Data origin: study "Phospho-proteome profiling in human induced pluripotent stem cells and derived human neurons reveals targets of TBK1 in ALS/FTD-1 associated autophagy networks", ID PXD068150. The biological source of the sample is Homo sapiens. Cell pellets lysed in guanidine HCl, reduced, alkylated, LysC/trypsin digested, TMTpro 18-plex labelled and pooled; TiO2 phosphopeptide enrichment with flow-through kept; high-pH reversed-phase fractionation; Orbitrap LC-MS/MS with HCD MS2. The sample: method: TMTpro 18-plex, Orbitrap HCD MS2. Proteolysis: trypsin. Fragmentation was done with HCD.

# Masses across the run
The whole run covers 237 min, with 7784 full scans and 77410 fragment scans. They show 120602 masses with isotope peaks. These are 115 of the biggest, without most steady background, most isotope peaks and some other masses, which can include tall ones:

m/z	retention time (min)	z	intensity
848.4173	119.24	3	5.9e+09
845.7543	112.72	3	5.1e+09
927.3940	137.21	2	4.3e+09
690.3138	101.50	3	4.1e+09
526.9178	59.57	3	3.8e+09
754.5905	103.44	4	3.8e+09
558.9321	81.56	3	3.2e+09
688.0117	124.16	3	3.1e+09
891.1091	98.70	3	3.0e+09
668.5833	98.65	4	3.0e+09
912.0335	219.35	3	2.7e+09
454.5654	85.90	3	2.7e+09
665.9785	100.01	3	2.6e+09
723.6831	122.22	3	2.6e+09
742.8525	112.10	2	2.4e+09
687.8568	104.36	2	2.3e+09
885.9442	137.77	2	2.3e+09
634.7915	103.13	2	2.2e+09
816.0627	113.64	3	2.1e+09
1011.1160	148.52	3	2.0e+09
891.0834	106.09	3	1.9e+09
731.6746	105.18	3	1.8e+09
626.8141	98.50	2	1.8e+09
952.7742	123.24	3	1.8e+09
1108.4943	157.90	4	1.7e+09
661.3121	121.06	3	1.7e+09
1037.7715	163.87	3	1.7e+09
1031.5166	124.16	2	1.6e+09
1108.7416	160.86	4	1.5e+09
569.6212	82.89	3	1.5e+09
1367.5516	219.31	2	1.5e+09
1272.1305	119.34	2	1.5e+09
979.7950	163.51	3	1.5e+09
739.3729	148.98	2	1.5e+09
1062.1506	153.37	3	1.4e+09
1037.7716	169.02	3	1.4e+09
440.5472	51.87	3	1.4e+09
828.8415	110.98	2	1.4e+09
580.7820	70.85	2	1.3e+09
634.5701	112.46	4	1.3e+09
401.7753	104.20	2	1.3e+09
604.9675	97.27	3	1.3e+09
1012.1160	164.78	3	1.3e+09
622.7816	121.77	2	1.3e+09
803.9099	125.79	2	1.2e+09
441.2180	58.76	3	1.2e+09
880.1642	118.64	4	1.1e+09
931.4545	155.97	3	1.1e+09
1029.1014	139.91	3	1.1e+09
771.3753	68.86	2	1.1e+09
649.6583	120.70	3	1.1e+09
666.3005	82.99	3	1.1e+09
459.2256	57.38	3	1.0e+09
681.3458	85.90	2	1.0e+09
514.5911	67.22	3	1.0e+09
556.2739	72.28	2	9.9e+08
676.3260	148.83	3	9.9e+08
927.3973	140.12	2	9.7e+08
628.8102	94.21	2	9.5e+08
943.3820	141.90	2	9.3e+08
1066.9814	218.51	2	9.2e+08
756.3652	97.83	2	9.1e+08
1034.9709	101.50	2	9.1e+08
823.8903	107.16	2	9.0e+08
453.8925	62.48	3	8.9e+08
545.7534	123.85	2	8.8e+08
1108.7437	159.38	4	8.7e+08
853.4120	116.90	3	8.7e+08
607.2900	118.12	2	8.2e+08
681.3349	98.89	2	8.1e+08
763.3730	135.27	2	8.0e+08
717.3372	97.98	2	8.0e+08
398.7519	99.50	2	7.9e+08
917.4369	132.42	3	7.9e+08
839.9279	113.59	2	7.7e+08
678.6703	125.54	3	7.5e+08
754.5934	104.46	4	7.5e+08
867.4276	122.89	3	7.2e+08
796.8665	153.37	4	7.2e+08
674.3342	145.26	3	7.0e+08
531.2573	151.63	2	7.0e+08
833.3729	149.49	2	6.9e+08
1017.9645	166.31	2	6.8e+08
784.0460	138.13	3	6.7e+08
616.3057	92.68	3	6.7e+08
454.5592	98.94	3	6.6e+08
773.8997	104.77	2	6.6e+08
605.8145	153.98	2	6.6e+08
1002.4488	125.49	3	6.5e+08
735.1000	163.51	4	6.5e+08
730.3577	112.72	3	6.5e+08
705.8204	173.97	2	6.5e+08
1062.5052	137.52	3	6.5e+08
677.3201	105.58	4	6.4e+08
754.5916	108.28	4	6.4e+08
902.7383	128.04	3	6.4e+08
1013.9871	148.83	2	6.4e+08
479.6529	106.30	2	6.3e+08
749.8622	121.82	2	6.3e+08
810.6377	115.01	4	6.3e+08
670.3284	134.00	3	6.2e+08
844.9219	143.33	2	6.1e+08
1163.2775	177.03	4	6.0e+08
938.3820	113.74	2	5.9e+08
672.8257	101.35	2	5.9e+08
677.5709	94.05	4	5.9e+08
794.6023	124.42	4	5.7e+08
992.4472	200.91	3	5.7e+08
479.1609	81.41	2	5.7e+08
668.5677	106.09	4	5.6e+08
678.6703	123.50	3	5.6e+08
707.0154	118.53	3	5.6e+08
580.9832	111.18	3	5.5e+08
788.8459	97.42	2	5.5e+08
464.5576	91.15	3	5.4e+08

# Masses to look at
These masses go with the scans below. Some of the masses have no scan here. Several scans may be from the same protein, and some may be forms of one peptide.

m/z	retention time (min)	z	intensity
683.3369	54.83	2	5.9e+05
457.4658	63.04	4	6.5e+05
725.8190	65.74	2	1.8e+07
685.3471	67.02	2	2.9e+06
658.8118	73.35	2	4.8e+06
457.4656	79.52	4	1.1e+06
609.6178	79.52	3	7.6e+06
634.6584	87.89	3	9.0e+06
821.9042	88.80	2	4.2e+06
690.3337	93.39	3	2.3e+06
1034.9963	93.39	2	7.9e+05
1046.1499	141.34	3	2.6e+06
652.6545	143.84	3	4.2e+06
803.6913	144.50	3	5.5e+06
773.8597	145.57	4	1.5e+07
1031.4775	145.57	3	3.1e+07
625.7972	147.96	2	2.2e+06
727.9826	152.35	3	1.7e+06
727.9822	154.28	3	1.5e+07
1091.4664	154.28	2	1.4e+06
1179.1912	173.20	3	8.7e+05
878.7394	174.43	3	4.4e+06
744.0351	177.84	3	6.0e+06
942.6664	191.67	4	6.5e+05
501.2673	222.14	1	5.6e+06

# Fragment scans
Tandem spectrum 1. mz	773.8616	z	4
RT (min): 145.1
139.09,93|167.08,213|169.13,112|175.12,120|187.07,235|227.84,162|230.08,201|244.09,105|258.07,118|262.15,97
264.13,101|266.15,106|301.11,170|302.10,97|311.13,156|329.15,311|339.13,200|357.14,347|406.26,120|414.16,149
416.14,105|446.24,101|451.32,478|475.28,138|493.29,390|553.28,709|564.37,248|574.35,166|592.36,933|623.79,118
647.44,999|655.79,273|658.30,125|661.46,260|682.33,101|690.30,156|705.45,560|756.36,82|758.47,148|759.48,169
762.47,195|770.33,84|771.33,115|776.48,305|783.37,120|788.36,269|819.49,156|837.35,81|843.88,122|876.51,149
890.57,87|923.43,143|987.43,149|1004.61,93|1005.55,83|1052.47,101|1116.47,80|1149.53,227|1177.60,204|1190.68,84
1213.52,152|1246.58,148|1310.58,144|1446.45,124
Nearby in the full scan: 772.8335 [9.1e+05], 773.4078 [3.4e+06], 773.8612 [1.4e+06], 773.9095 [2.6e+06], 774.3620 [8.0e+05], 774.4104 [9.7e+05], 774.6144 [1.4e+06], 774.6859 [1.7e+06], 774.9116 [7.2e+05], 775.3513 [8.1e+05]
Assignments: 592.36 -> b3 | 553.28 -> y5 | 705.45 -> b4 | 493.29 -> b2 | 655.79 -> y12^2 | 788.36 -> y15-98^2 | 564.37 -> a3 | 187.07 -> GE internal | 1149.53 -> y11-64 | 1177.60 -> b10 | 762.47 -> b5 | 301.11 -> GGGE internal | 574.35 -> b3-18 | 690.30 -> y13-98^2 | 819.49 -> b6 | 1213.52 -> y11 | 987.43 -> y9 | 876.51 -> b7 | 1246.58 -> y12-64 | 1310.58 -> y12 | 923.43 -> y9-64 | 475.28 -> b2-18 | 406.26 -> b1 | 175.12 -> y1 | 783.37 -> y7 | 623.79 -> y12-64^2 | 244.09 -> GGE internal | 682.33 -> y6 | 1052.47 -> y10-64 | 262.15 -> y2 | 302.10 -> GED internal | 1005.55 -> b8 | 837.35 -> y15^2 | 1116.47 -> y10
Peptide: [+304.2071]-TSVLGGGEDGIEPVS[+79.9663]PPEGM[+15.9949]TEPGHSR
Posterior probability: 99%
Also possible: none close
From: Nuclear receptor corepressor 2 (NCOR2, Q9Y618)

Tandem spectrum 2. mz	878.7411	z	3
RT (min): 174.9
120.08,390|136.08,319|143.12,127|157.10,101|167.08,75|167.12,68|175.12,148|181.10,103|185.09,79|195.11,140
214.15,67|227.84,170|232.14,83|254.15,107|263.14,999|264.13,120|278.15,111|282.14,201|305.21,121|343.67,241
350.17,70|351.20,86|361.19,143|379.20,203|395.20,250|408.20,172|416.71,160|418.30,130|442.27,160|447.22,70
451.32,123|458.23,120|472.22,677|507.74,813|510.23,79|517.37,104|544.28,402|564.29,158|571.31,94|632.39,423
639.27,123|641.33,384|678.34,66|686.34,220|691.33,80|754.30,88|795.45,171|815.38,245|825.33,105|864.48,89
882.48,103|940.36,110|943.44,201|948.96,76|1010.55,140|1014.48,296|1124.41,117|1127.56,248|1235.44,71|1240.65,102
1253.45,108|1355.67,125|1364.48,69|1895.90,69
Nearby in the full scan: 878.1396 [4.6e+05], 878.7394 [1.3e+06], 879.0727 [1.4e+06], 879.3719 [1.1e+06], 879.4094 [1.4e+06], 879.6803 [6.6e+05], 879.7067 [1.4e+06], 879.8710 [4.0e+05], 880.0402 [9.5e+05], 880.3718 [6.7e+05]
Assignments: 263.14 -> y2 | 507.74 -> b6^2 | 472.22 -> b5^2 | 544.28 -> y5 | 120.08 -> immonium F | 641.33 -> y6 | 1014.48 -> b6 | 1127.56 -> b7 | 815.38 -> b4 | 343.67 -> b3^2 | 686.34 -> b3 | 379.20 -> PPPS internal | 282.14 -> PPS internal | 943.44 -> b5 | 408.20 -> b4^2 | 442.27 -> b1 | 564.29 -> b7^2 | 195.11 -> PP internal | 1355.67 -> b9 | 305.21 -> cleaved tag | 264.13 -> PPS-18 internal | 1240.65 -> b8 | 157.10 -> PS-28 internal | 571.31 -> b2 | 185.09 -> PS internal | 167.08 -> PS-18 internal | 447.22 -> y4 | 350.17 -> y3 | 1895.90 -> b14-98 | 167.12 -> PP-28 internal | 678.34 -> b9^2
Peptide: [+304.2071]-HEDEQALLDQNS[+79.9663]QTPPPSPF
Posterior probability: 60%
Also possible: [+304.2071]-HEDEQALLDQNSQT[+79.9663]PPPSPF, probability 40%
From: E3 ubiquitin-protein ligase MYCBP2 (MYCBP2, O75592)

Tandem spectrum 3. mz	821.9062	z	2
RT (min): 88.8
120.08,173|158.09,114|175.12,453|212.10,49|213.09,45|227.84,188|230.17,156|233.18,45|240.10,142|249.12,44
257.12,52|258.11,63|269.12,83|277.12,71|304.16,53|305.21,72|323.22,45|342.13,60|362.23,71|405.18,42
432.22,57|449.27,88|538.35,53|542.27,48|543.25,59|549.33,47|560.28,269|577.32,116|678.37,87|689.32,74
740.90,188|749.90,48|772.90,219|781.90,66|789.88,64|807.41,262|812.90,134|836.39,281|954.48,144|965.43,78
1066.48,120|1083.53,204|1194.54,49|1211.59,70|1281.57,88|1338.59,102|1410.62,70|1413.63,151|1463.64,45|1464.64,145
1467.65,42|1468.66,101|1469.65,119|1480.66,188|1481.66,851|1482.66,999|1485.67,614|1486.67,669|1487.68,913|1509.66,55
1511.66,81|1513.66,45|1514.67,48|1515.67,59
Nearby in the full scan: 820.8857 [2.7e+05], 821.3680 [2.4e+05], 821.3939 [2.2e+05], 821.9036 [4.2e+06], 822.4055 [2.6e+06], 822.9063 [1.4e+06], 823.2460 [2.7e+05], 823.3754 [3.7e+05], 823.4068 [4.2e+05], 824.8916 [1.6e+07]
Assignments: 175.12 -> y1 | 836.39 -> y6 | 560.28 -> y4 | 807.41 -> b5 | 1083.53 -> b7 | 120.08 -> immonium F | 954.48 -> b6 | 812.90 -> prec-18^2 | 1066.48 -> y8 | 577.32 -> b3 | 158.09 -> y1-17 | 1281.57 -> y10 | 449.27 -> b2 | 678.37 -> b4 | 965.43 -> y7 | 689.32 -> y5 | 305.21 -> cleaved tag | 362.23 -> b1 | 1211.59 -> b8 | 543.25 -> y4-17 | 432.22 -> y3 | 304.16 -> y2 | 1194.54 -> y9 | 542.27 -> y4-18 | 549.33 -> a3 | 405.18 -> FEQ internal
Peptide: [+304.2071]-GSQTEFEQQER
Posterior probability: 99%
Also possible: none close
From: Protein Spindly (SPDL1, Q96EA4)

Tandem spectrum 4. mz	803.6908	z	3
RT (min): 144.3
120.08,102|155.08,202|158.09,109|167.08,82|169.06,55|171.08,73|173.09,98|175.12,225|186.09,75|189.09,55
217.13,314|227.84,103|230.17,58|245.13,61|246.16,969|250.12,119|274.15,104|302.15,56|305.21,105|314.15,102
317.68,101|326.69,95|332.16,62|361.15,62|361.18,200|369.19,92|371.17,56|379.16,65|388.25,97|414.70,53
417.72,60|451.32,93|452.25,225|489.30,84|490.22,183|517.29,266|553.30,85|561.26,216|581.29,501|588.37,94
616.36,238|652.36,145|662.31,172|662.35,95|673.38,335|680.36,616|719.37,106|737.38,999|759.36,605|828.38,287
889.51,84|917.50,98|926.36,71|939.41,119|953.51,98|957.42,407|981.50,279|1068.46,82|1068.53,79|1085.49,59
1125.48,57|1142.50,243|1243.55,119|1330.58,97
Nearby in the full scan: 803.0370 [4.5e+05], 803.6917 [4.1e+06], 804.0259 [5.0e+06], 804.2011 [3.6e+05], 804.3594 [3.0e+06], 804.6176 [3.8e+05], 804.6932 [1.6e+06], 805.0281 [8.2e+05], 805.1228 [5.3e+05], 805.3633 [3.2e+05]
Assignments: none
Peptide: no peptide assigned

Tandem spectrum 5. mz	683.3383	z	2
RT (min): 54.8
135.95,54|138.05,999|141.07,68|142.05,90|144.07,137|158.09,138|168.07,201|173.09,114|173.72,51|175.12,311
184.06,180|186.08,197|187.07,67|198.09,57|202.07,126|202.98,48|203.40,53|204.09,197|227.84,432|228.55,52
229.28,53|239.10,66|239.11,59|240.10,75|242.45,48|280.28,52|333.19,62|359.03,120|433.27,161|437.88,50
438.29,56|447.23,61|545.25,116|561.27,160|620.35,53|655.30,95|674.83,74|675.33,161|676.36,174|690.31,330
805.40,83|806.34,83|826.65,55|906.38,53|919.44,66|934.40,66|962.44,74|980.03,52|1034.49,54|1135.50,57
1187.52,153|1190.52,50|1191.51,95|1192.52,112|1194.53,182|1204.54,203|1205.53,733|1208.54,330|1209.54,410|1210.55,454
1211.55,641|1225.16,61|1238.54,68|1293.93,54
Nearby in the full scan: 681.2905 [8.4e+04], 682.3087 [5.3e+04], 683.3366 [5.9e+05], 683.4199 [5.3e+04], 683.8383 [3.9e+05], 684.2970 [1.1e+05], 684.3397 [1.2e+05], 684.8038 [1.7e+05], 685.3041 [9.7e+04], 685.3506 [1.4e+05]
Assignments: 690.31 -> y6 | 175.12 -> y1 | 676.36 -> b3 | 433.27 -> b1 | 561.27 -> y5 | 158.09 -> y1-17 | 805.40 -> b4 | 919.44 -> b5 | 333.19 -> y3 | 447.23 -> y4
Peptide: [+304.2071]-QQDENNASR
Posterior probability: 99%
Also possible: none close
From: Serine/threonine-protein kinase 26 (STK26, Q9P289)

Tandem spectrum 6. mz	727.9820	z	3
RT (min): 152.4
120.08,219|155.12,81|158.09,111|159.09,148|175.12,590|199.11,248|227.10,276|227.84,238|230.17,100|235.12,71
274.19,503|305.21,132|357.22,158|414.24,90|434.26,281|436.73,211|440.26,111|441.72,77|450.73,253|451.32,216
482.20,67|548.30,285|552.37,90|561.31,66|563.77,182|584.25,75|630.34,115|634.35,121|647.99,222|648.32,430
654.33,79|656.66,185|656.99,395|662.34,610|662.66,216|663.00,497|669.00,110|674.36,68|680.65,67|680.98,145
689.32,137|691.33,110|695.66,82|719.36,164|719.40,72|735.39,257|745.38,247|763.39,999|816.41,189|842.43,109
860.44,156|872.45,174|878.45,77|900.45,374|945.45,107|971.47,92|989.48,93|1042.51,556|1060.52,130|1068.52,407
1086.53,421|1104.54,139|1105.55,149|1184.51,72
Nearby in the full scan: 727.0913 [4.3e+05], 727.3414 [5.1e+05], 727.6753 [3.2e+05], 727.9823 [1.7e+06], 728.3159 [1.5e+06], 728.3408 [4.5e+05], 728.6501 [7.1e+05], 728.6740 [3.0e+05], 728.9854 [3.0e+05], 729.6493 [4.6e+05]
Assignments: 763.39 -> b4 | 662.34 -> b3 | 175.12 -> y1 | 274.19 -> y2 | 900.45 -> b5 | 548.30 -> b2 | 434.26 -> b1 | 735.39 -> a4 | 450.73 -> b5^2 | 745.38 -> b4-18 | 120.08 -> immonium F | 563.77 -> b7^2 | 872.45 -> a5 | 357.22 -> y3-98 | 159.09 -> immonium W | 305.21 -> cleaved tag | 634.35 -> a3 | 158.09 -> y1-17 | 691.33 -> b9-98^2 | 441.72 -> b5-18^2 | 1184.51 -> y9-98
Peptide: [+304.2071]-ENNTHPEWS[+79.9663]FTT[+79.9663]VR
Posterior probability: 90%
Also possible: [+304.2071]-ENNTHPEWSFT[+79.9663]T[+79.9663]VR, probability 5%
From: Serine/threonine-protein kinase 26 (STK26, Q9P289)

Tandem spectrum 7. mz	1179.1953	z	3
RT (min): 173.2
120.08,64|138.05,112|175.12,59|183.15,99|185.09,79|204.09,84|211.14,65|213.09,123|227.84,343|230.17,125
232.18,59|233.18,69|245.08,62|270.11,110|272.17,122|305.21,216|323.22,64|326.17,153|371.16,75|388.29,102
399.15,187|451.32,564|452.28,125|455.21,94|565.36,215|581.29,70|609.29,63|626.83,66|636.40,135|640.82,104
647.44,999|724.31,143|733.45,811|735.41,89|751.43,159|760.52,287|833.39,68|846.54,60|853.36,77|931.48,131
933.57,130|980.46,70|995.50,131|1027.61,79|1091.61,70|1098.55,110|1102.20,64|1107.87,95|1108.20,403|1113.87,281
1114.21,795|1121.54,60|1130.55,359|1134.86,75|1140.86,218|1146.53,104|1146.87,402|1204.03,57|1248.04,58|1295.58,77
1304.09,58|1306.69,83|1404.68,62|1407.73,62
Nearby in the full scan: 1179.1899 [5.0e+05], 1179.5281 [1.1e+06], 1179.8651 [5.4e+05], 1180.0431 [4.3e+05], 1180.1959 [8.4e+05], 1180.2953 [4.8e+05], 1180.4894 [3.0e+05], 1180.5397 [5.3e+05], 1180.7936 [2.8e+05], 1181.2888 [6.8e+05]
Assignments: 733.45 -> y4 | 451.32 -> y1 | 1146.87 -> prec-98^3 M+1 | 305.21 -> cleaved tag | 565.36 -> b2 | 751.43 -> b4 | 636.40 -> b3 | 995.50 -> b6 | 933.57 -> y6 | 452.28 -> b1 | 640.82 -> b8^2 | 1146.53 -> prec-98^3 | 1306.69 -> y9 | 371.16 -> EPGS internal | 120.08 -> immonium F | 1407.73 -> y10 | 846.54 -> y5
Peptide: [+304.2071]-FLADEDREPGSSAS[+79.9663]S[+79.9663]DTEEDSLPANK[+304.2071]
Posterior probability: 20%
Also possible: [+304.2071]-FLADEDREPGSS[+79.9663]AS[+79.9663]SDTEEDSLPANK[+304.2071], probability 15%; [+304.2071]-FLADEDREPGS[+79.9663]S[+79.9663]ASSDTEEDSLPANK[+304.2071], probability 15%; [+304.2071]-FLADEDREPGSS[+79.9663]ASS[+79.9663]DTEEDSLPANK[+304.2071], probability 15%; other, probability 35%
From: Mesoderm induction early response protein 2 (MIER2, Q8N344), if the peptide is right

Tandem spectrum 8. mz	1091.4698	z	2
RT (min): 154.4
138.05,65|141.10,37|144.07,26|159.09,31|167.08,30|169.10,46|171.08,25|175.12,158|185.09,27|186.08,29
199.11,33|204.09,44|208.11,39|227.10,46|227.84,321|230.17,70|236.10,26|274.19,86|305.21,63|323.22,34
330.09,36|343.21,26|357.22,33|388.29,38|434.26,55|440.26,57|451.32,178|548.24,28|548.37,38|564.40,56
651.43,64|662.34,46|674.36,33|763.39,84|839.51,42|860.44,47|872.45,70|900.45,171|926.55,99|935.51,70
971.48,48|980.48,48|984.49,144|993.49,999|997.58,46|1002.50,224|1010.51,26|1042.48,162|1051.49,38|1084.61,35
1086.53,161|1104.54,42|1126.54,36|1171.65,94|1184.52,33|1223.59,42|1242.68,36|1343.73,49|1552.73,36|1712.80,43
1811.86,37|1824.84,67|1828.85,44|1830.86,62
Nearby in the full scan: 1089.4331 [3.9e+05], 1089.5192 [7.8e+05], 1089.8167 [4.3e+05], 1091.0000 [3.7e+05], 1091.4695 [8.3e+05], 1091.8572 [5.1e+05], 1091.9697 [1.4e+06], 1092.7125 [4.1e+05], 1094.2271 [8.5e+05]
Same neutral mass as scan 6, in a different charge state, but 2 min later. Recurring here: scan 6's b1, b3, b4, b5, y1 and y2.
Assignments: 900.45 -> b5 | 1042.48 -> prec-98^2 | 175.12 -> y1 | 274.19 -> y2 | 763.39 -> b4 | 872.45 -> a5 | 305.21 -> cleaved tag | 434.26 -> b1 | 980.48 -> b6-17 | 662.34 -> b3 | 1126.54 -> b7 | 357.22 -> y3-98 | 1184.52 -> y9-98 | 159.09 -> immonium W
Peptide: [+304.2071]-ENNTHPEWS[+79.9663]FTT[+79.9663]VR
Posterior probability: 65%
Also possible: [+304.2071]-ENNTHPEWSFT[+79.9663]T[+79.9663]VR, probability 25%; [+304.2071]-ENNTHPEWS[+79.9663]FT[+79.9663]TVR, probability 5%
From: Serine/threonine-protein kinase 26 (STK26, Q9P289)

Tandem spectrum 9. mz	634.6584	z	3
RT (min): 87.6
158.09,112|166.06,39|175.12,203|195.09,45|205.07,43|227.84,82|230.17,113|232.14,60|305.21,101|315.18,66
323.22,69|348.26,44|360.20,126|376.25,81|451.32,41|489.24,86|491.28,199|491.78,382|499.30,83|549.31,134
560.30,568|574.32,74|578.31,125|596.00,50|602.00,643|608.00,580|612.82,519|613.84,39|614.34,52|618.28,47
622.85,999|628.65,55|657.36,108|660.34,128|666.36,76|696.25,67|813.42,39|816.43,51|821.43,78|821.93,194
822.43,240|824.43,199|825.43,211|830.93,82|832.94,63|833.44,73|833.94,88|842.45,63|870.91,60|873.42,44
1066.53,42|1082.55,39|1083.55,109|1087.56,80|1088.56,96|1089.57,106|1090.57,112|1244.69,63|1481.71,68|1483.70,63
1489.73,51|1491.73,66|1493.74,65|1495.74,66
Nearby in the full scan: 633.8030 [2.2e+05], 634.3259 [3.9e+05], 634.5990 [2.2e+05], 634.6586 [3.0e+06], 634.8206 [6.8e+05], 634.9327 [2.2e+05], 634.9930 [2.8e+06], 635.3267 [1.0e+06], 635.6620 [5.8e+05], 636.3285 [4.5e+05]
Assignments: 622.85 -> y8^2 | 602.00 -> prec-98^3 | 560.30 -> b3-98 | 175.12 -> y1 | 491.28 -> b2 | 360.20 -> y3 | 158.09 -> y1-17 | 305.21 -> cleaved tag | 489.24 -> y4 | 376.25 -> b1 | 574.32 -> y7^2 | 1244.69 -> y8 | 232.14 -> y2 | 628.65 -> prec-18^3 | 614.34 -> y8-17^2 | 618.28 -> y5 | 348.26 -> a1 | 613.84 -> y8-18^2
Peptide: [+304.2071]-ADS[+79.9663]PPK[+304.2071]EEQGR
Posterior probability: 99%
Also possible: none close
From: Zinc phosphodiesterase ELAC protein 1 (ELAC1, Q9H777)

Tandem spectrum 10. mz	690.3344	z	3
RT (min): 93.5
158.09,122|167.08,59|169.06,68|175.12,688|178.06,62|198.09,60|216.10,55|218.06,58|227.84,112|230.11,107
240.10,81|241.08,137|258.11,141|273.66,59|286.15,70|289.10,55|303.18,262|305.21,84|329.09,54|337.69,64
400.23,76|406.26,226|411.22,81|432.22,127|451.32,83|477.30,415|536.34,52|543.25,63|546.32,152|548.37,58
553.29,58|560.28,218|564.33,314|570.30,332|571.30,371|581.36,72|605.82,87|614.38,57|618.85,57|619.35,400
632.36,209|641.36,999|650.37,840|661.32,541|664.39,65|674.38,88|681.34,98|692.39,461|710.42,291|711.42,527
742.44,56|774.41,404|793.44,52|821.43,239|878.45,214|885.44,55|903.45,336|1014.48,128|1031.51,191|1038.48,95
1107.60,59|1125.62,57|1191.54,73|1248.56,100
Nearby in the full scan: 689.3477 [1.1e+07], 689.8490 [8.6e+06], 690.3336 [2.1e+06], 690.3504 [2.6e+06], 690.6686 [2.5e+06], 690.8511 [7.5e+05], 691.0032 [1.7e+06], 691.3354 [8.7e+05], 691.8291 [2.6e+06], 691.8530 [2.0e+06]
Assignments: 175.12 -> y1 | 661.32 -> y5 | 692.39 -> b4 | 477.30 -> b2 | 774.41 -> y6 | 903.45 -> y7 | 564.33 -> b3 | 303.18 -> y2 | 821.43 -> b5 | 406.26 -> b1 | 560.28 -> y4 | 878.45 -> b6 | 1031.51 -> y8 | 546.32 -> b3-18 | 258.11 -> QE internal | 1014.48 -> y8-17 | 432.22 -> y3 | 158.09 -> y1-17 | 230.11 -> TQ internal | 1248.56 -> y10 | 1038.48 -> b7 | 674.38 -> b4-18 | 305.21 -> cleaved tag | 240.10 -> QE-18 internal | 1191.54 -> y9 | 286.15 -> y2-17 | 664.39 -> a4 | 543.25 -> y4-17 | 198.09 -> SQ-18 internal | 218.06 -> GC[+57.0215] internal | 885.44 -> y7-18 | 289.10 -> C[+57.0215]Q internal | 216.10 -> SQ internal | 536.34 -> a3 | 793.44 -> a5
Peptide: [+304.2071]-TASQEGC[+57.0215]QELTQEQR
Posterior probability: 99%
Also possible: none close
From: Peroxisomal ATPase PEX1 (PEX1, O43933)

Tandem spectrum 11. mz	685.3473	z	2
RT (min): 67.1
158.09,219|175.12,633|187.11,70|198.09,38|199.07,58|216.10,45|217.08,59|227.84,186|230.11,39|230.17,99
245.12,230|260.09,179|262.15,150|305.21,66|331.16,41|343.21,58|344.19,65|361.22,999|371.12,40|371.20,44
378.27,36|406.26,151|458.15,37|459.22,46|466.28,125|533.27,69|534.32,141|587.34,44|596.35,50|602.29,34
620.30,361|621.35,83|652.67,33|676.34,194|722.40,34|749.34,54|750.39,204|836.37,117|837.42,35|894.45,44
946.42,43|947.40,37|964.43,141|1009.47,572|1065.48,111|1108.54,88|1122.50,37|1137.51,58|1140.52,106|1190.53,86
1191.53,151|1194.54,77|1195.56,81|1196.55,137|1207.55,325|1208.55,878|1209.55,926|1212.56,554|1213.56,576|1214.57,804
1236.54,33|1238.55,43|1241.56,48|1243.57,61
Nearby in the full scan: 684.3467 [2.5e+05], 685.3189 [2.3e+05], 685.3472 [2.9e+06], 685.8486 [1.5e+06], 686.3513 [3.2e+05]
Assignments: 361.22 -> y3 | 175.12 -> y1 | 1009.47 -> b7 | 620.30 -> y6 | 245.12 -> y2-17 | 158.09 -> y1-17 | 750.39 -> b4 | 676.34 -> prec-18^2 | 260.09 -> SGD internal | 406.26 -> b1 | 262.15 -> y2 | 964.43 -> y9 | 534.32 -> b2 | 836.37 -> y8 | 1108.54 -> b8 | 621.35 -> b3 | 1195.56 -> b9 | 187.11 -> VS internal | 533.27 -> y5 | 305.21 -> cleaved tag | 344.19 -> y3-17 | 217.08 -> SE internal | 343.21 -> y3-18 | 199.07 -> SE-18 internal | 749.34 -> y7 | 459.22 -> y4-17 | 216.10 -> QS internal | 894.45 -> b6 | 946.42 -> y9-18 | 198.09 -> QS-18 internal | 947.40 -> y9-17 | 378.27 -> a1 | 837.42 -> b5 | 722.40 -> a4 | 602.29 -> y6-18
Peptide: [+304.2071]-TQSESGDVSR
Posterior probability: 99%
Also possible: none close
From: Lysine-specific demethylase 5A (KDM5A, P29375)

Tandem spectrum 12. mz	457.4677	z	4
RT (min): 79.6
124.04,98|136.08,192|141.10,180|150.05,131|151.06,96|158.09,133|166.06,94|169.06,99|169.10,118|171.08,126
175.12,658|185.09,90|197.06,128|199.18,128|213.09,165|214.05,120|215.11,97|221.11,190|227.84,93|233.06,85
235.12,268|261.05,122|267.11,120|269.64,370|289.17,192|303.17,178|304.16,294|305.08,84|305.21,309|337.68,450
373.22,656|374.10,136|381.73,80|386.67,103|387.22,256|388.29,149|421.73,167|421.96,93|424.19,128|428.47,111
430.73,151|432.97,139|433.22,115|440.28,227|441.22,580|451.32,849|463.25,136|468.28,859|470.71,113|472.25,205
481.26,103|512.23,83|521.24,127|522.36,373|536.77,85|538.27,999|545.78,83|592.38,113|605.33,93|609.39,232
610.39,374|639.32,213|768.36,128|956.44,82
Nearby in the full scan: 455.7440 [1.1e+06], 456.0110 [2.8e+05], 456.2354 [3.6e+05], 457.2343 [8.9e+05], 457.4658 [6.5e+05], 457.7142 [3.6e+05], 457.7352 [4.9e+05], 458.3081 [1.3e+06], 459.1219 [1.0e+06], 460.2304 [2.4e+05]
Assignments: 538.27 -> y4 | 468.28 -> b1 | 175.12 -> y1 | 441.22 -> y3 | 337.68 -> b3-98^2 | 269.64 -> y4^2 | 305.21 -> cleaved tag | 304.16 -> y2 | 235.12 -> PH internal | 387.22 -> b4-98^2 | 440.28 -> a1 | 639.32 -> y5 | 136.08 -> immonium Y | 221.11 -> y3^2 | 303.17 -> b2^2 | 430.73 -> b5-98^2 | 432.97 -> prec-98^4 | 158.09 -> y1-17 | 768.36 -> y6 | 424.19 -> y3-17 | 521.24 -> y4-17 | 267.11 -> HE internal | 433.22 -> prec-98^4 M+1 | 470.71 -> b5-18^2 | 481.26 -> b6-98^2 | 386.67 -> b3^2 | 605.33 -> b2 | 545.78 -> b7-98^2 | 956.44 -> y8
Peptide: [+304.2071]-YHS[+79.9663]VSTETPHER
Posterior probability: 90%
Also possible: none close
From: TBC1 domain family member 1 (TBC1D1, Q86TI0)

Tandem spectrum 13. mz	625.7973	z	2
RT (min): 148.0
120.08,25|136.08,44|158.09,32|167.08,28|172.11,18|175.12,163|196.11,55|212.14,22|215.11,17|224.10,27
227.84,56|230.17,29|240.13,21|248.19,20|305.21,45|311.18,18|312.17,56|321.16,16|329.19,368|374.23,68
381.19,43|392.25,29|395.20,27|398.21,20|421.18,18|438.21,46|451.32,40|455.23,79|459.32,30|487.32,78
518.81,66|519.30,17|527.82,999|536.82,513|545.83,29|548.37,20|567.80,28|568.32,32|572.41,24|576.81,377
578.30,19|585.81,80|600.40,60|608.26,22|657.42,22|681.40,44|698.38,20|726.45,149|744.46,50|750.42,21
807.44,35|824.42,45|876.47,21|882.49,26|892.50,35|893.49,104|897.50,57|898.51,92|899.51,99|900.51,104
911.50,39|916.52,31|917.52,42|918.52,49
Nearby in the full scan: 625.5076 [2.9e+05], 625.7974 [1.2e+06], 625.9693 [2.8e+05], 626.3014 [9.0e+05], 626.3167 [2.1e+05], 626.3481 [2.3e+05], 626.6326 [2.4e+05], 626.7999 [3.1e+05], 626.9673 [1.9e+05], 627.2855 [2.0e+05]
Assignments: 576.81 -> prec-98^2 | 329.19 -> y3 | 175.12 -> y1 | 455.23 -> y5-98 | 487.32 -> b2-98 | 600.40 -> b3-98 | 312.17 -> y3-17 | 305.21 -> cleaved tag | 824.42 -> b5-98 | 681.40 -> y7-98 | 381.19 -> y7-18^2 | 568.32 -> y6-98 | 158.09 -> y1-17 | 657.42 -> b4-98 | 398.21 -> y4-98 | 698.38 -> b3 | 311.18 -> y3-18 | 215.11 -> y2-17
Peptide: [+304.2071]-S[+79.9663]LIGS[+79.9663]PGR
Posterior probability: 99%
Also possible: none close
From: Nuclear receptor corepressor 2 (NCOR2, Q9Y618)

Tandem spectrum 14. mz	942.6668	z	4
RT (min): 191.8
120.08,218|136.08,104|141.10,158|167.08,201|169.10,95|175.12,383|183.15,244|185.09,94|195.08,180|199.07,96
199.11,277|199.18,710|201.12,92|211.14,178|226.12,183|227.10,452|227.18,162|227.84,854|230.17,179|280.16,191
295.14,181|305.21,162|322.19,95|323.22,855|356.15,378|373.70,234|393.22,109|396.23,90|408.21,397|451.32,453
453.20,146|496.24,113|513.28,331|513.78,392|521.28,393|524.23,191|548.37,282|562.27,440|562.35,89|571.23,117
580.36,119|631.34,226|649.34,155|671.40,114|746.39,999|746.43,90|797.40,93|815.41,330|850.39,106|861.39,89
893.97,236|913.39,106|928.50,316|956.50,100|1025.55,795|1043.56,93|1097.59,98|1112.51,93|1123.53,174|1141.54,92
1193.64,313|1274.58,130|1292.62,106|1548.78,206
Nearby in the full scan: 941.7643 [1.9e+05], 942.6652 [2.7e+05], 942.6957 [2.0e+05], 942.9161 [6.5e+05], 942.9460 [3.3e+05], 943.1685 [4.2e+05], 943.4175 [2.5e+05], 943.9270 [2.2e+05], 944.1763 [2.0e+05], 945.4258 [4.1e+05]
Assignments: 746.39 -> y6 | 1025.55 -> y9-98 | 562.27 -> y9^2 | 408.21 -> y7-98^2 | 521.28 -> y4 | 513.78 -> y9-98^2 M+1 | 175.12 -> y1 | 356.15 -> PEE internal | 513.28 -> y9-98^2 | 815.41 -> y7-98 | 928.50 -> y8-98 | 1193.64 -> y11-98 | 373.70 -> y6^2 | 120.08 -> immonium F | 1548.78 -> y14-98 | 524.23 -> PEEPA internal | 1123.53 -> y9 | 305.21 -> cleaved tag | 649.34 -> y5 | 453.20 -> PEEP internal | 1274.58 -> y11-17 | 393.22 -> y3 | 913.39 -> y7 | 322.19 -> y2
Peptide: [+304.2071]-LLGS[+79.9663]SEDLS[+79.9663]SDSESHLPEEPAPLS[+79.9663]PQQAFR
Posterior probability: 15%
Also possible: [+304.2071]-LLGS[+79.9663]S[+79.9663]EDLSSDSESHLPEEPAPLS[+79.9663]PQQAFR, probability 10%; [+304.2071]-LLGS[+79.9663]SEDLSSDSES[+79.9663]HLPEEPAPLS[+79.9663]PQQAFR, probability 10%; [+304.2071]-LLGS[+79.9663]SEDLSSDS[+79.9663]ESHLPEEPAPLS[+79.9663]PQQAFR, probability 10%; other, probability 55%
From: TBC1 domain family member 1 (TBC1D1, Q86TI0), if the peptide is right

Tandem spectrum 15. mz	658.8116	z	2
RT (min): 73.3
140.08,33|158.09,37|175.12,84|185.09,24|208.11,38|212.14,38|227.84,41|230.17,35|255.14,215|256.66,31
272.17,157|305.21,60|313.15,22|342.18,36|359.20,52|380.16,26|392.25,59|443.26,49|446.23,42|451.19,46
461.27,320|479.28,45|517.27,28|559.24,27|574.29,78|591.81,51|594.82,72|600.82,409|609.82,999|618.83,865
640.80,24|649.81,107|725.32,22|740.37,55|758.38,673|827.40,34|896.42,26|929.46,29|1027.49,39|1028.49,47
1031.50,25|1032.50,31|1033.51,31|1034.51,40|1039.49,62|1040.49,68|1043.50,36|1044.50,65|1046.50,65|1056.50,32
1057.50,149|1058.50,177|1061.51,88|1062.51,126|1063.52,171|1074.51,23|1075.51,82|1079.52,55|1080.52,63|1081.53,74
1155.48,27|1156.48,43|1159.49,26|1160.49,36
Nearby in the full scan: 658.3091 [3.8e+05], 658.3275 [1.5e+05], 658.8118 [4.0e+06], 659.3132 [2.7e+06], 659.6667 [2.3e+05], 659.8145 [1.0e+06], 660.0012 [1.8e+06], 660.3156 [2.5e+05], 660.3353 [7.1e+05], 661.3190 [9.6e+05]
Assignments: 609.82 -> prec-98^2 | 758.38 -> y8 | 461.27 -> b2-98 | 255.14 -> y2-17 | 272.17 -> y2 | 649.81 -> prec-18^2 | 175.12 -> y1 | 574.29 -> y6 | 305.21 -> cleaved tag | 392.25 -> b1 | 740.37 -> y8-18 | 359.20 -> y3 | 446.23 -> y4 | 158.09 -> y1-17 | 342.18 -> y3-17 | 827.40 -> y9-98 | 517.27 -> y5 | 559.24 -> b2 | 185.09 -> PS internal | 725.32 -> b4-18 | 313.15 -> PSGA internal
Peptide: [+304.2071]-SS[+79.9663]PSGASSPR
Posterior probability: 99%
Also possible: none close
From: E3 ubiquitin-protein ligase MYCBP2 (MYCBP2, O75592)

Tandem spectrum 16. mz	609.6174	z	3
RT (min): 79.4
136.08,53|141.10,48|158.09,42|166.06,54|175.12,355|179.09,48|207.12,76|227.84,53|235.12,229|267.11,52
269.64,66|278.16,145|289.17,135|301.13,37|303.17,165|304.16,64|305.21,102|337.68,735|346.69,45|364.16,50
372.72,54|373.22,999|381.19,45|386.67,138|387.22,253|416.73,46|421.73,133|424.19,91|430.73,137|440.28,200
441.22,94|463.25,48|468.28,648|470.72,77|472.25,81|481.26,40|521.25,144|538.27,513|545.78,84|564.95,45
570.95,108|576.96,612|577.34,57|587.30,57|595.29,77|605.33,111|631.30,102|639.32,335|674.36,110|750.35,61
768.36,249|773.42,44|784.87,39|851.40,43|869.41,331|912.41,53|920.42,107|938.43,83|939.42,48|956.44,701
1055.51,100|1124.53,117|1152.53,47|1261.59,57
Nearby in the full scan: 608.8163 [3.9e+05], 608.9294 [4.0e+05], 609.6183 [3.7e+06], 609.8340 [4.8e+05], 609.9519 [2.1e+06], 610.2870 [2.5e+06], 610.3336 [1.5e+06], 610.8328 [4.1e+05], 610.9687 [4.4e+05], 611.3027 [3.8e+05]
The same neutral mass as scan 12, in a different charge state and at about the same time. The peaks in common include that scan's y1, y2, y3, y4, y4^2, y5, y6 and y8.
Assignments: 337.68 -> b3-98^2 | 956.44 -> y8 | 468.28 -> b1 | 576.96 -> prec-98^3 | 538.27 -> y4 | 175.12 -> y1 | 639.32 -> y5 | 869.41 -> y7 | 387.22 -> b4-98^2 | 768.36 -> y6 | 235.12 -> PH internal | 440.28 -> a1 | 303.17 -> b2^2 | 521.25 -> y4-17 | 386.67 -> b3^2 | 430.73 -> b5-98^2 | 1124.53 -> y10-98 | 605.33 -> b2 | 674.36 -> b3-98 | 631.30 -> y11-98^2 | 305.21 -> cleaved tag | 1055.51 -> y9 | 441.22 -> y3 | 424.19 -> y3-17 | 545.78 -> b7-98^2 | 938.43 -> y8-18 | 470.72 -> b5-18^2 | 207.12 -> PH-28 internal | 269.64 -> y4^2 | 304.16 -> y2 | 750.35 -> y6-18 | 577.34 -> a2 | 1261.59 -> y11-98 | 136.08 -> immonium Y | 267.11 -> HE internal | 364.16 -> PHE internal | 939.42 -> y8-17 | 773.42 -> b4-98 | 851.40 -> y7-18 | 158.09 -> y1-17 | 481.26 -> b6-98^2
Peptide: [+304.2071]-YHS[+79.9663]VSTETPHER
Posterior probability: 99%
Also possible: none close
From: TBC1 domain family member 1 (TBC1D1, Q86TI0)

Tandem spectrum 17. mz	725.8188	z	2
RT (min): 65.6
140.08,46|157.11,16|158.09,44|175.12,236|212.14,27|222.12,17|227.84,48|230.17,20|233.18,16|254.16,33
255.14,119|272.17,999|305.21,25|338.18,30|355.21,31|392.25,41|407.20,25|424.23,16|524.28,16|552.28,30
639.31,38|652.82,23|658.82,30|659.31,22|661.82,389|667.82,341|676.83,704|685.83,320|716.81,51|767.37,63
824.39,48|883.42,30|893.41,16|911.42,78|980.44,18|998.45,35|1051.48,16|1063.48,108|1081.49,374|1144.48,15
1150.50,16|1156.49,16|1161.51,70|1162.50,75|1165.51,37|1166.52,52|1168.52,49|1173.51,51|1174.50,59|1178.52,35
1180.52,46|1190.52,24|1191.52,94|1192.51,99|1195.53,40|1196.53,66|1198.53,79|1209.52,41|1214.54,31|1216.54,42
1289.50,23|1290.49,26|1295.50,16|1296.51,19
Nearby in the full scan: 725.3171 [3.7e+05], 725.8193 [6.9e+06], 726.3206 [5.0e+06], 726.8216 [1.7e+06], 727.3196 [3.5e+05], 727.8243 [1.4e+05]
Assignments: 272.17 -> y2 | 676.83 -> prec-98^2 | 1081.49 -> b8-98 | 175.12 -> y1 | 255.14 -> y2-17 | 911.42 -> b6 | 767.37 -> b4 | 716.81 -> prec-18^2 | 824.39 -> b5 | 158.09 -> y1-17 | 392.25 -> b1 | 639.31 -> b3 | 998.45 -> b7 | 254.16 -> y2-18 | 355.21 -> y3-98 | 552.28 -> b2 | 883.42 -> a6 | 305.21 -> cleaved tag | 980.44 -> b7-18 | 893.41 -> b6-18 | 157.11 -> y1-18 | 524.28 -> a2
Peptide: [+304.2071]-SC[+57.0215]SQGSST[+79.9663]PR
Posterior probability: 99%
Also possible: none close
From: Lysine-specific demethylase 5A (KDM5A, P29375)

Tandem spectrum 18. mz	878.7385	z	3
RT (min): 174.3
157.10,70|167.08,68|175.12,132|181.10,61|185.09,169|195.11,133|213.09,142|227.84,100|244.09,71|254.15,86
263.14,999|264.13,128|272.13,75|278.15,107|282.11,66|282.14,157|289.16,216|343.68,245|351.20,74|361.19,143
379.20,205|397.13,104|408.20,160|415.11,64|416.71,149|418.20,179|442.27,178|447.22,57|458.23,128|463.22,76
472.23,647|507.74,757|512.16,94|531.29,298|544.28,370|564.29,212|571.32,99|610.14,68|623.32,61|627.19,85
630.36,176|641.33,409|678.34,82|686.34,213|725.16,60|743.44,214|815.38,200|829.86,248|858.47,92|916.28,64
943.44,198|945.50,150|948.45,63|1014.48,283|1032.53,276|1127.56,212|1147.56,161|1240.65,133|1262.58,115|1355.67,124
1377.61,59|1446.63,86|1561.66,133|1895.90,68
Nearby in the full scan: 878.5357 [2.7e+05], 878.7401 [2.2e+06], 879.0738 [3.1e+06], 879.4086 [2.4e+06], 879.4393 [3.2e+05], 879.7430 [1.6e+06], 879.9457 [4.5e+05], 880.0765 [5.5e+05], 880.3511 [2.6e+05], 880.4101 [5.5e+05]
Assignments: 263.14 -> y2 | 507.74 -> b6^2 | 472.23 -> b5^2 | 641.33 -> y6 | 544.28 -> y5 | 1014.48 -> b6 | 343.68 -> b3^2 | 686.34 -> b3 | 564.29 -> b7^2 | 1127.56 -> b7 | 379.20 -> PPPS internal | 815.38 -> b4 | 943.44 -> b5 | 442.27 -> b1 | 185.09 -> PS internal | 408.20 -> b4^2 | 282.14 -> PPS internal | 1240.65 -> b8 | 195.11 -> PP internal | 264.13 -> PPS-18 internal | 1355.67 -> b9 | 571.32 -> b2 | 678.34 -> b9^2 | 463.22 -> b5-18^2 | 244.09 -> DQ internal | 157.10 -> PS-28 internal | 167.08 -> PS-18 internal | 1895.90 -> b14-98 | 948.45 -> b14-98^2 | 623.32 -> y6-18 | 447.22 -> y4
Peptide: [+304.2071]-HEDEQALLDQNS[+79.9663]QTPPPSPF
Posterior probability: 70%
Also possible: [+304.2071]-HEDEQALLDQNSQT[+79.9663]PPPSPF, probability 25%
From: E3 ubiquitin-protein ligase MYCBP2 (MYCBP2, O75592)

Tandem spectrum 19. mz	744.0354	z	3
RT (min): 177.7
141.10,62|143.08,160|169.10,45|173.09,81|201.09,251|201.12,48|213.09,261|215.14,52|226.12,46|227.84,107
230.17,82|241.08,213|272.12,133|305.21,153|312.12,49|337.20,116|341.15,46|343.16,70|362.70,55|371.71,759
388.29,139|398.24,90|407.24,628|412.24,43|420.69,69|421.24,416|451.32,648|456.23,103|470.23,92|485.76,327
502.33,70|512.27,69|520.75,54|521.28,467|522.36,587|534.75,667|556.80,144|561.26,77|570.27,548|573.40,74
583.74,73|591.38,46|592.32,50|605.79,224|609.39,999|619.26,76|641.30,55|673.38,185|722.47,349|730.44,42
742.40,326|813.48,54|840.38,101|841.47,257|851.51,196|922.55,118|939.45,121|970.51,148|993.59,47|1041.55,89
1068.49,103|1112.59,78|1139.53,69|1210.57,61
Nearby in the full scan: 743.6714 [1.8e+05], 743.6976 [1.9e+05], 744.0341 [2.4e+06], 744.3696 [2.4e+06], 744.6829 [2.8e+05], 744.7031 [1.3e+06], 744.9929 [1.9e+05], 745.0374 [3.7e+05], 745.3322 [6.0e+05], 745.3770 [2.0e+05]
Assignments: 609.39 -> y3 | 534.75 -> b6-98^2 | 451.32 -> y1 | 522.36 -> y2 | 570.27 -> b7-98^2 | 722.47 -> y4 | 201.09 -> EA internal | 605.79 -> b8-98^2 | 241.08 -> b2-98 | 851.51 -> y5 | 673.38 -> b3-98 | 143.08 -> AA internal | 305.21 -> cleaved tag | 272.12 -> EAA internal | 939.45 -> b5-98 | 922.55 -> y6 | 337.20 -> b3-98^2 | 1068.49 -> b6-98 | 840.38 -> b4-98 | 470.23 -> b5-98^2 | 173.09 -> EA-28 internal | 619.26 -> b7^2 | 583.74 -> b6^2 | 343.16 -> EAAA internal | 1139.53 -> b7-98 | 420.69 -> b4-98^2 | 1210.57 -> b8-98 | 641.30 -> b9-98^2 | 201.12 -> LS internal | 993.59 -> y7 | 591.38 -> y3-18
Peptide: [+42.0106]-S[+79.9663]EK[+304.2071]S[+79.9663]VEAAAELSAK[+304.2071]
Posterior probability: 99%
Also possible: none close
From: Parathymosin (PTMS, P20962)

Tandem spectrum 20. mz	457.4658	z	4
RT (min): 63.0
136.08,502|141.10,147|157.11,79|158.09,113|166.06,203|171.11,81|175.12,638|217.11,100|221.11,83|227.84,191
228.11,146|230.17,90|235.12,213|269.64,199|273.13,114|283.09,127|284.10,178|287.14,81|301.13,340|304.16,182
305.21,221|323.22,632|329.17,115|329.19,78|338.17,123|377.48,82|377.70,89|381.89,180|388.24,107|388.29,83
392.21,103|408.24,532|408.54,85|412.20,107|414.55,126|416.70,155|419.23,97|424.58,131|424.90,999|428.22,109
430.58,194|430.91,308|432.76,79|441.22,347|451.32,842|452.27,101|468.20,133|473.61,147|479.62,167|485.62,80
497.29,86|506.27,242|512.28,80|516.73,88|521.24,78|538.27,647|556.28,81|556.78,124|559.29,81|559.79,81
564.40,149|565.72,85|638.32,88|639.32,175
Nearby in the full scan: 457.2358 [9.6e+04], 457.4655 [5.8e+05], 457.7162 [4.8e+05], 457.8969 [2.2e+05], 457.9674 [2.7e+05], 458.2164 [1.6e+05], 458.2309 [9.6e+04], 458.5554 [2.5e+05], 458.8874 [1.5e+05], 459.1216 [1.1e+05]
Assignments: 538.27 -> y4 | 175.12 -> y1 | 136.08 -> immonium Y | 441.22 -> y3 | 305.21 -> cleaved tag | 269.64 -> y4^2 | 304.16 -> y2 | 639.32 -> y5 | 158.09 -> y1-17 | 221.11 -> y3^2 | 287.14 -> y2-17 | 157.11 -> y1-18 | 521.24 -> y4-17
Peptide: [+304.2071]-YHS[+79.9663]VSTETPHER
Posterior probability: 40%
Also possible: [+304.2071]-Y[+79.9663]HSVSTETPHER, probability 30%; [+304.2071]-YHSVS[+79.9663]TETPHER, probability 10%; other, probability 20%
From: TBC1 domain family member 1 (TBC1D1, Q86TI0)

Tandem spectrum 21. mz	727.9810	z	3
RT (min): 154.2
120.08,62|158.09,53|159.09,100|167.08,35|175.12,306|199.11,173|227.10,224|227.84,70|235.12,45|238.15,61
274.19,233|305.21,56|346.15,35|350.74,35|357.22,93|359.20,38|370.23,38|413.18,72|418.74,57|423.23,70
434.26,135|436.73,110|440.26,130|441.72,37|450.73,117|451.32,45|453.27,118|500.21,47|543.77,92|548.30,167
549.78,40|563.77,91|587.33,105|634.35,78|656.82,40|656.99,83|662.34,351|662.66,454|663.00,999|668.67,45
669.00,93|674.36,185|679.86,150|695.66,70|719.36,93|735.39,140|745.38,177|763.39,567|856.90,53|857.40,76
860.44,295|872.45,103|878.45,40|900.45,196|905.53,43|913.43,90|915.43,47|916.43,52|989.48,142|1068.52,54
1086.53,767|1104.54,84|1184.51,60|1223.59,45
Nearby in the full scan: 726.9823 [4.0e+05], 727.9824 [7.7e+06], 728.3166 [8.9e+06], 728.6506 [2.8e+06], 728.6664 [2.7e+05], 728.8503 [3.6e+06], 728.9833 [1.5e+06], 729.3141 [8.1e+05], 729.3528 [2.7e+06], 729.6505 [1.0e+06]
Same precursor as scan 6, but 2 min later. Recurring here: scan 6's b2, b3, b4, b5, b5^2, b7^2, y1 and y2.
Assignments: 763.39 -> b4 | 662.34 -> b3 | 175.12 -> y1 | 274.19 -> y2 | 900.45 -> b5 | 745.38 -> b4-18 | 548.30 -> b2 | 735.39 -> a4 | 434.26 -> b1 | 450.73 -> b5^2 | 872.45 -> a5 | 159.09 -> immonium W | 357.22 -> y3-98 | 563.77 -> b7^2 | 634.35 -> a3 | 413.18 -> PEW internal | 120.08 -> immonium F | 1184.51 -> y9-98 | 305.21 -> cleaved tag | 158.09 -> y1-17 | 656.82 -> b8^2 | 441.72 -> b5-18^2
Peptide: [+304.2071]-ENNTHPEWS[+79.9663]FTT[+79.9663]VR
Posterior probability: 60%
Also possible: [+304.2071]-ENNTHPEWSFT[+79.9663]T[+79.9663]VR, probability 30%
From: Serine/threonine-protein kinase 26 (STK26, Q9P289)

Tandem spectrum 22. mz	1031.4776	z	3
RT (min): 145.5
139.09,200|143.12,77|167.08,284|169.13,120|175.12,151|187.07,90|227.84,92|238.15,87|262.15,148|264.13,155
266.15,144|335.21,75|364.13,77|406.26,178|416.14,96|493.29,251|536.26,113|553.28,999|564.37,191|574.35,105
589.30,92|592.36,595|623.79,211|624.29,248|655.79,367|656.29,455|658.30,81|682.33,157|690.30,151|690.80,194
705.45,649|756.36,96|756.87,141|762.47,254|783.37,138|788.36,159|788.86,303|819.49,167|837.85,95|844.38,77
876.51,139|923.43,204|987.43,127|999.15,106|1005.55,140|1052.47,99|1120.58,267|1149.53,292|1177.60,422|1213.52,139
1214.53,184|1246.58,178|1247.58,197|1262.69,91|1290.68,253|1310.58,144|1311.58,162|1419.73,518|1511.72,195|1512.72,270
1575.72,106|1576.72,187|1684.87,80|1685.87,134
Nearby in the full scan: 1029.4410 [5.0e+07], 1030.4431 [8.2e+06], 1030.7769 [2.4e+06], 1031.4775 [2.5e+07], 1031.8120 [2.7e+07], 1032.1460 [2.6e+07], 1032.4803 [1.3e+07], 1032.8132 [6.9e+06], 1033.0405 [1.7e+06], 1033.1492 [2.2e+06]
The same neutral mass as scan 1, at another charge and at about the same time. Recurring here: that scan's y2, y5, y6, y7, y9, y11, y12 and y12^2.
Assignments: 553.28 -> y5 | 705.45 -> b4 | 592.36 -> b3 | 1419.73 -> b12 | 656.29 -> y12^2 M+1 | 1177.60 -> b10 | 655.79 -> y12^2 | 1149.53 -> y11-64 | 1120.58 -> b9 | 762.47 -> b5 | 1290.68 -> b11 | 493.29 -> b2 | 624.29 -> y12-64^2 M+1 | 623.79 -> y12-64^2 | 923.43 -> y9-64 | 1247.58 -> y12-64 M+1 | 690.80 -> y13-98^2 M+1 | 564.37 -> a3 | 1576.72 -> y15-98 M+1 | 1214.53 -> y11 M+1 | 406.26 -> b1 | 1246.58 -> y12-64 | 819.49 -> b6 | 1311.58 -> y12 M+1 | 788.36 -> y15-98^2 | 682.33 -> y6 | 175.12 -> y1 | 690.30 -> y13-98^2 | 262.15 -> y2 | 1310.58 -> y12 | 1005.55 -> b8 | 876.51 -> b7 | 1213.52 -> y11 | 783.37 -> y7 | 1685.87 -> b15-98 M+1 | 987.43 -> y9 | 536.26 -> y5-17 | 1575.72 -> y15-98 | 574.35 -> b3-18 | 1052.47 -> y10-64 | 1262.69 -> a11 | 187.07 -> GE internal | 1684.87 -> b15-98 | 364.13 -> PVS[+79.9663] internal
Peptide: [+304.2071]-TSVLGGGEDGIEPVS[+79.9663]PPEGM[+15.9949]TEPGHSR
Posterior probability: 99%
Also possible: none close
From: Nuclear receptor corepressor 2 (NCOR2, Q9Y618)

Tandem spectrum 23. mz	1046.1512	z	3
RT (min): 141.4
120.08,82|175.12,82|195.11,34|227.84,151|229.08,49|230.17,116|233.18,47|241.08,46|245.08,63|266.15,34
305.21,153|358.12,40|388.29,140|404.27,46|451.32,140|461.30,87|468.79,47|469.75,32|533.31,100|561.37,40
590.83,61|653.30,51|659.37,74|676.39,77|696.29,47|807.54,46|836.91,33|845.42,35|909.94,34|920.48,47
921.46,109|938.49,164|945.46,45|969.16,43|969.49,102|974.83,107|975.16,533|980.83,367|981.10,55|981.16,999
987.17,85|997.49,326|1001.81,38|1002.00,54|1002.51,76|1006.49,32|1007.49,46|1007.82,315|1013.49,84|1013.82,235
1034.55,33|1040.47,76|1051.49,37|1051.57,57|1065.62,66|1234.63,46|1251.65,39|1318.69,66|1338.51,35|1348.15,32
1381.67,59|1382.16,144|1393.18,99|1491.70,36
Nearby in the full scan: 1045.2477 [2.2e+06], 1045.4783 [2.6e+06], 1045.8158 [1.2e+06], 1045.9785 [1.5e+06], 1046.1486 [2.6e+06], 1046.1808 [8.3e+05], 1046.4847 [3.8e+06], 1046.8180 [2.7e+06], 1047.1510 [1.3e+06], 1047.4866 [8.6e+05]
Assignments: 1013.82 -> prec-98^3 M+1 | 305.21 -> cleaved tag | 451.32 -> y1 | 533.31 -> y6^2 | 1013.49 -> prec-98^3 | 1040.47 -> prec-17^3 | 1065.62 -> y6 | 468.79 -> y5^2 | 404.27 -> y4^2 | 241.08 -> b2-64 | 807.54 -> y4
Peptide: [+42.0106]-M[+15.9949]DMEVLGQEQS[+79.9663]SEQLDLEEISRK[+304.2071]
Posterior probability: 20%
Also possible: [+42.0106]-MDM[+15.9949]EVLGQEQS[+79.9663]SEQLDLEEISRK[+304.2071], probability 20%; [+42.0106]-MDM[+15.9949]EVLGQEQSS[+79.9663]EQLDLEEISRK[+304.2071], probability 15%; other, probability 45%
From: Inactive ubiquitin carboxyl-terminal hydrolase MINDY-4B (MINDY4B, A8MYZ0), if the peptide is right

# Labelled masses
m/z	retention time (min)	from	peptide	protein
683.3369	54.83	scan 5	[+304.2071]-QQDENNASR	STK26
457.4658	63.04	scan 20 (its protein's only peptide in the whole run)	[+304.2071]-YHS[+79.9663]VSTETPHER (site uncertain)	TBC1D1 (rests on one peptide)
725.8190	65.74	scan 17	[+304.2071]-SC[+57.0215]SQGSST[+79.9663]PR	KDM5A
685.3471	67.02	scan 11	[+304.2071]-TQSESGDVSR	KDM5A
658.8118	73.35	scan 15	[+304.2071]-SS[+79.9663]PSGASSPR	MYCBP2
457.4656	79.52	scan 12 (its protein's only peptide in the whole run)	[+304.2071]-YHS[+79.9663]VSTETPHER	TBC1D1 (rests on one peptide)
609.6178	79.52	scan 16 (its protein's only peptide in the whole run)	[+304.2071]-YHS[+79.9663]VSTETPHER	TBC1D1 (rests on one peptide)
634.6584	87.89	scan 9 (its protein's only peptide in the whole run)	[+304.2071]-ADS[+79.9663]PPK[+304.2071]EEQGR	ELAC1 (rests on one peptide)
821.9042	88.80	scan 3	[+304.2071]-GSQTEFEQQER	SPDL1
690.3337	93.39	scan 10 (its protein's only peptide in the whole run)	[+304.2071]-TASQEGC[+57.0215]QELTQEQR	PEX1 (rests on one peptide)
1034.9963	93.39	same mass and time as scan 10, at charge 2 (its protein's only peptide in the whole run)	[+304.2071]-TASQEGC[+57.0215]QELTQEQR	PEX1 (rests on one peptide)
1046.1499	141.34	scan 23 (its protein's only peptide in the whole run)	[+42.0106]-M[+15.9949]DMEVLGQEQS[+79.9663]SEQLDLEEISRK[+304.2071] (only a guess)	MINDY4B, if the peptide is right (rests on one peptide)
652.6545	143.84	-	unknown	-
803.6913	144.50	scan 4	unknown	-
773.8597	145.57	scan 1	[+304.2071]-TSVLGGGEDGIEPVS[+79.9663]PPEGM[+15.9949]TEPGHSR	NCOR2
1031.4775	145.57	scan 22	[+304.2071]-TSVLGGGEDGIEPVS[+79.9663]PPEGM[+15.9949]TEPGHSR	NCOR2
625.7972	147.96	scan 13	[+304.2071]-S[+79.9663]LIGS[+79.9663]PGR	NCOR2
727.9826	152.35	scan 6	[+304.2071]-ENNTHPEWS[+79.9663]FTT[+79.9663]VR (site uncertain)	STK26
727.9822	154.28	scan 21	[+304.2071]-ENNTHPEWS[+79.9663]FTT[+79.9663]VR (site uncertain)	STK26
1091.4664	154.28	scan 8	[+304.2071]-ENNTHPEWS[+79.9663]FTT[+79.9663]VR (site uncertain)	STK26
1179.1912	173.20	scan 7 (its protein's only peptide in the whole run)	[+304.2071]-FLADEDREPGSSAS[+79.9663]S[+79.9663]DTEEDSLPANK[+304.2071] (only a guess)	MIER2, if the peptide is right (rests on one peptide)
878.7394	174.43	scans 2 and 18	[+304.2071]-HEDEQALLDQNS[+79.9663]QTPPPSPF (site uncertain)	MYCBP2
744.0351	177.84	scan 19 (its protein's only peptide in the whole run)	[+42.0106]-S[+79.9663]EK[+304.2071]S[+79.9663]VEAAAELSAK[+304.2071]	PTMS (rests on one peptide)
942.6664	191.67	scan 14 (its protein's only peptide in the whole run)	[+304.2071]-LLGS[+79.9663]SEDLS[+79.9663]SDSESHLPEEPAPLS[+79.9663]PQQAFR (only a guess)	TBC1D1, if the peptide is right (rests on one peptide)
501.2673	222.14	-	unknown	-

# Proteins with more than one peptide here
- Scans 1, 13 and 22: 2 peptides of Nuclear receptor corepressor 2 (NCOR2, Q9Y618). These scans cover residues 1475-1482 and 2209-2235 of its 2514 residues.
- Scans 2, 15 and 18: 2 peptides of E3 ubiquitin-protein ligase MYCBP2 (MYCBP2, O75592). These scans cover residues 2670-2689 and 2832-2841 of its 4678 residues.
- Scans 5, 6, 8 and 21: 2 peptides of Serine/threonine-protein kinase 26 (STK26, Q9P289). These scans cover residues 317-330 and 366-374 of its 416 residues.
- Scans 11 and 17: 2 peptides of Lysine-specific demethylase 5A (KDM5A, P29375). These scans cover residues 223-232 and 1408-1417 of its 1690 residues.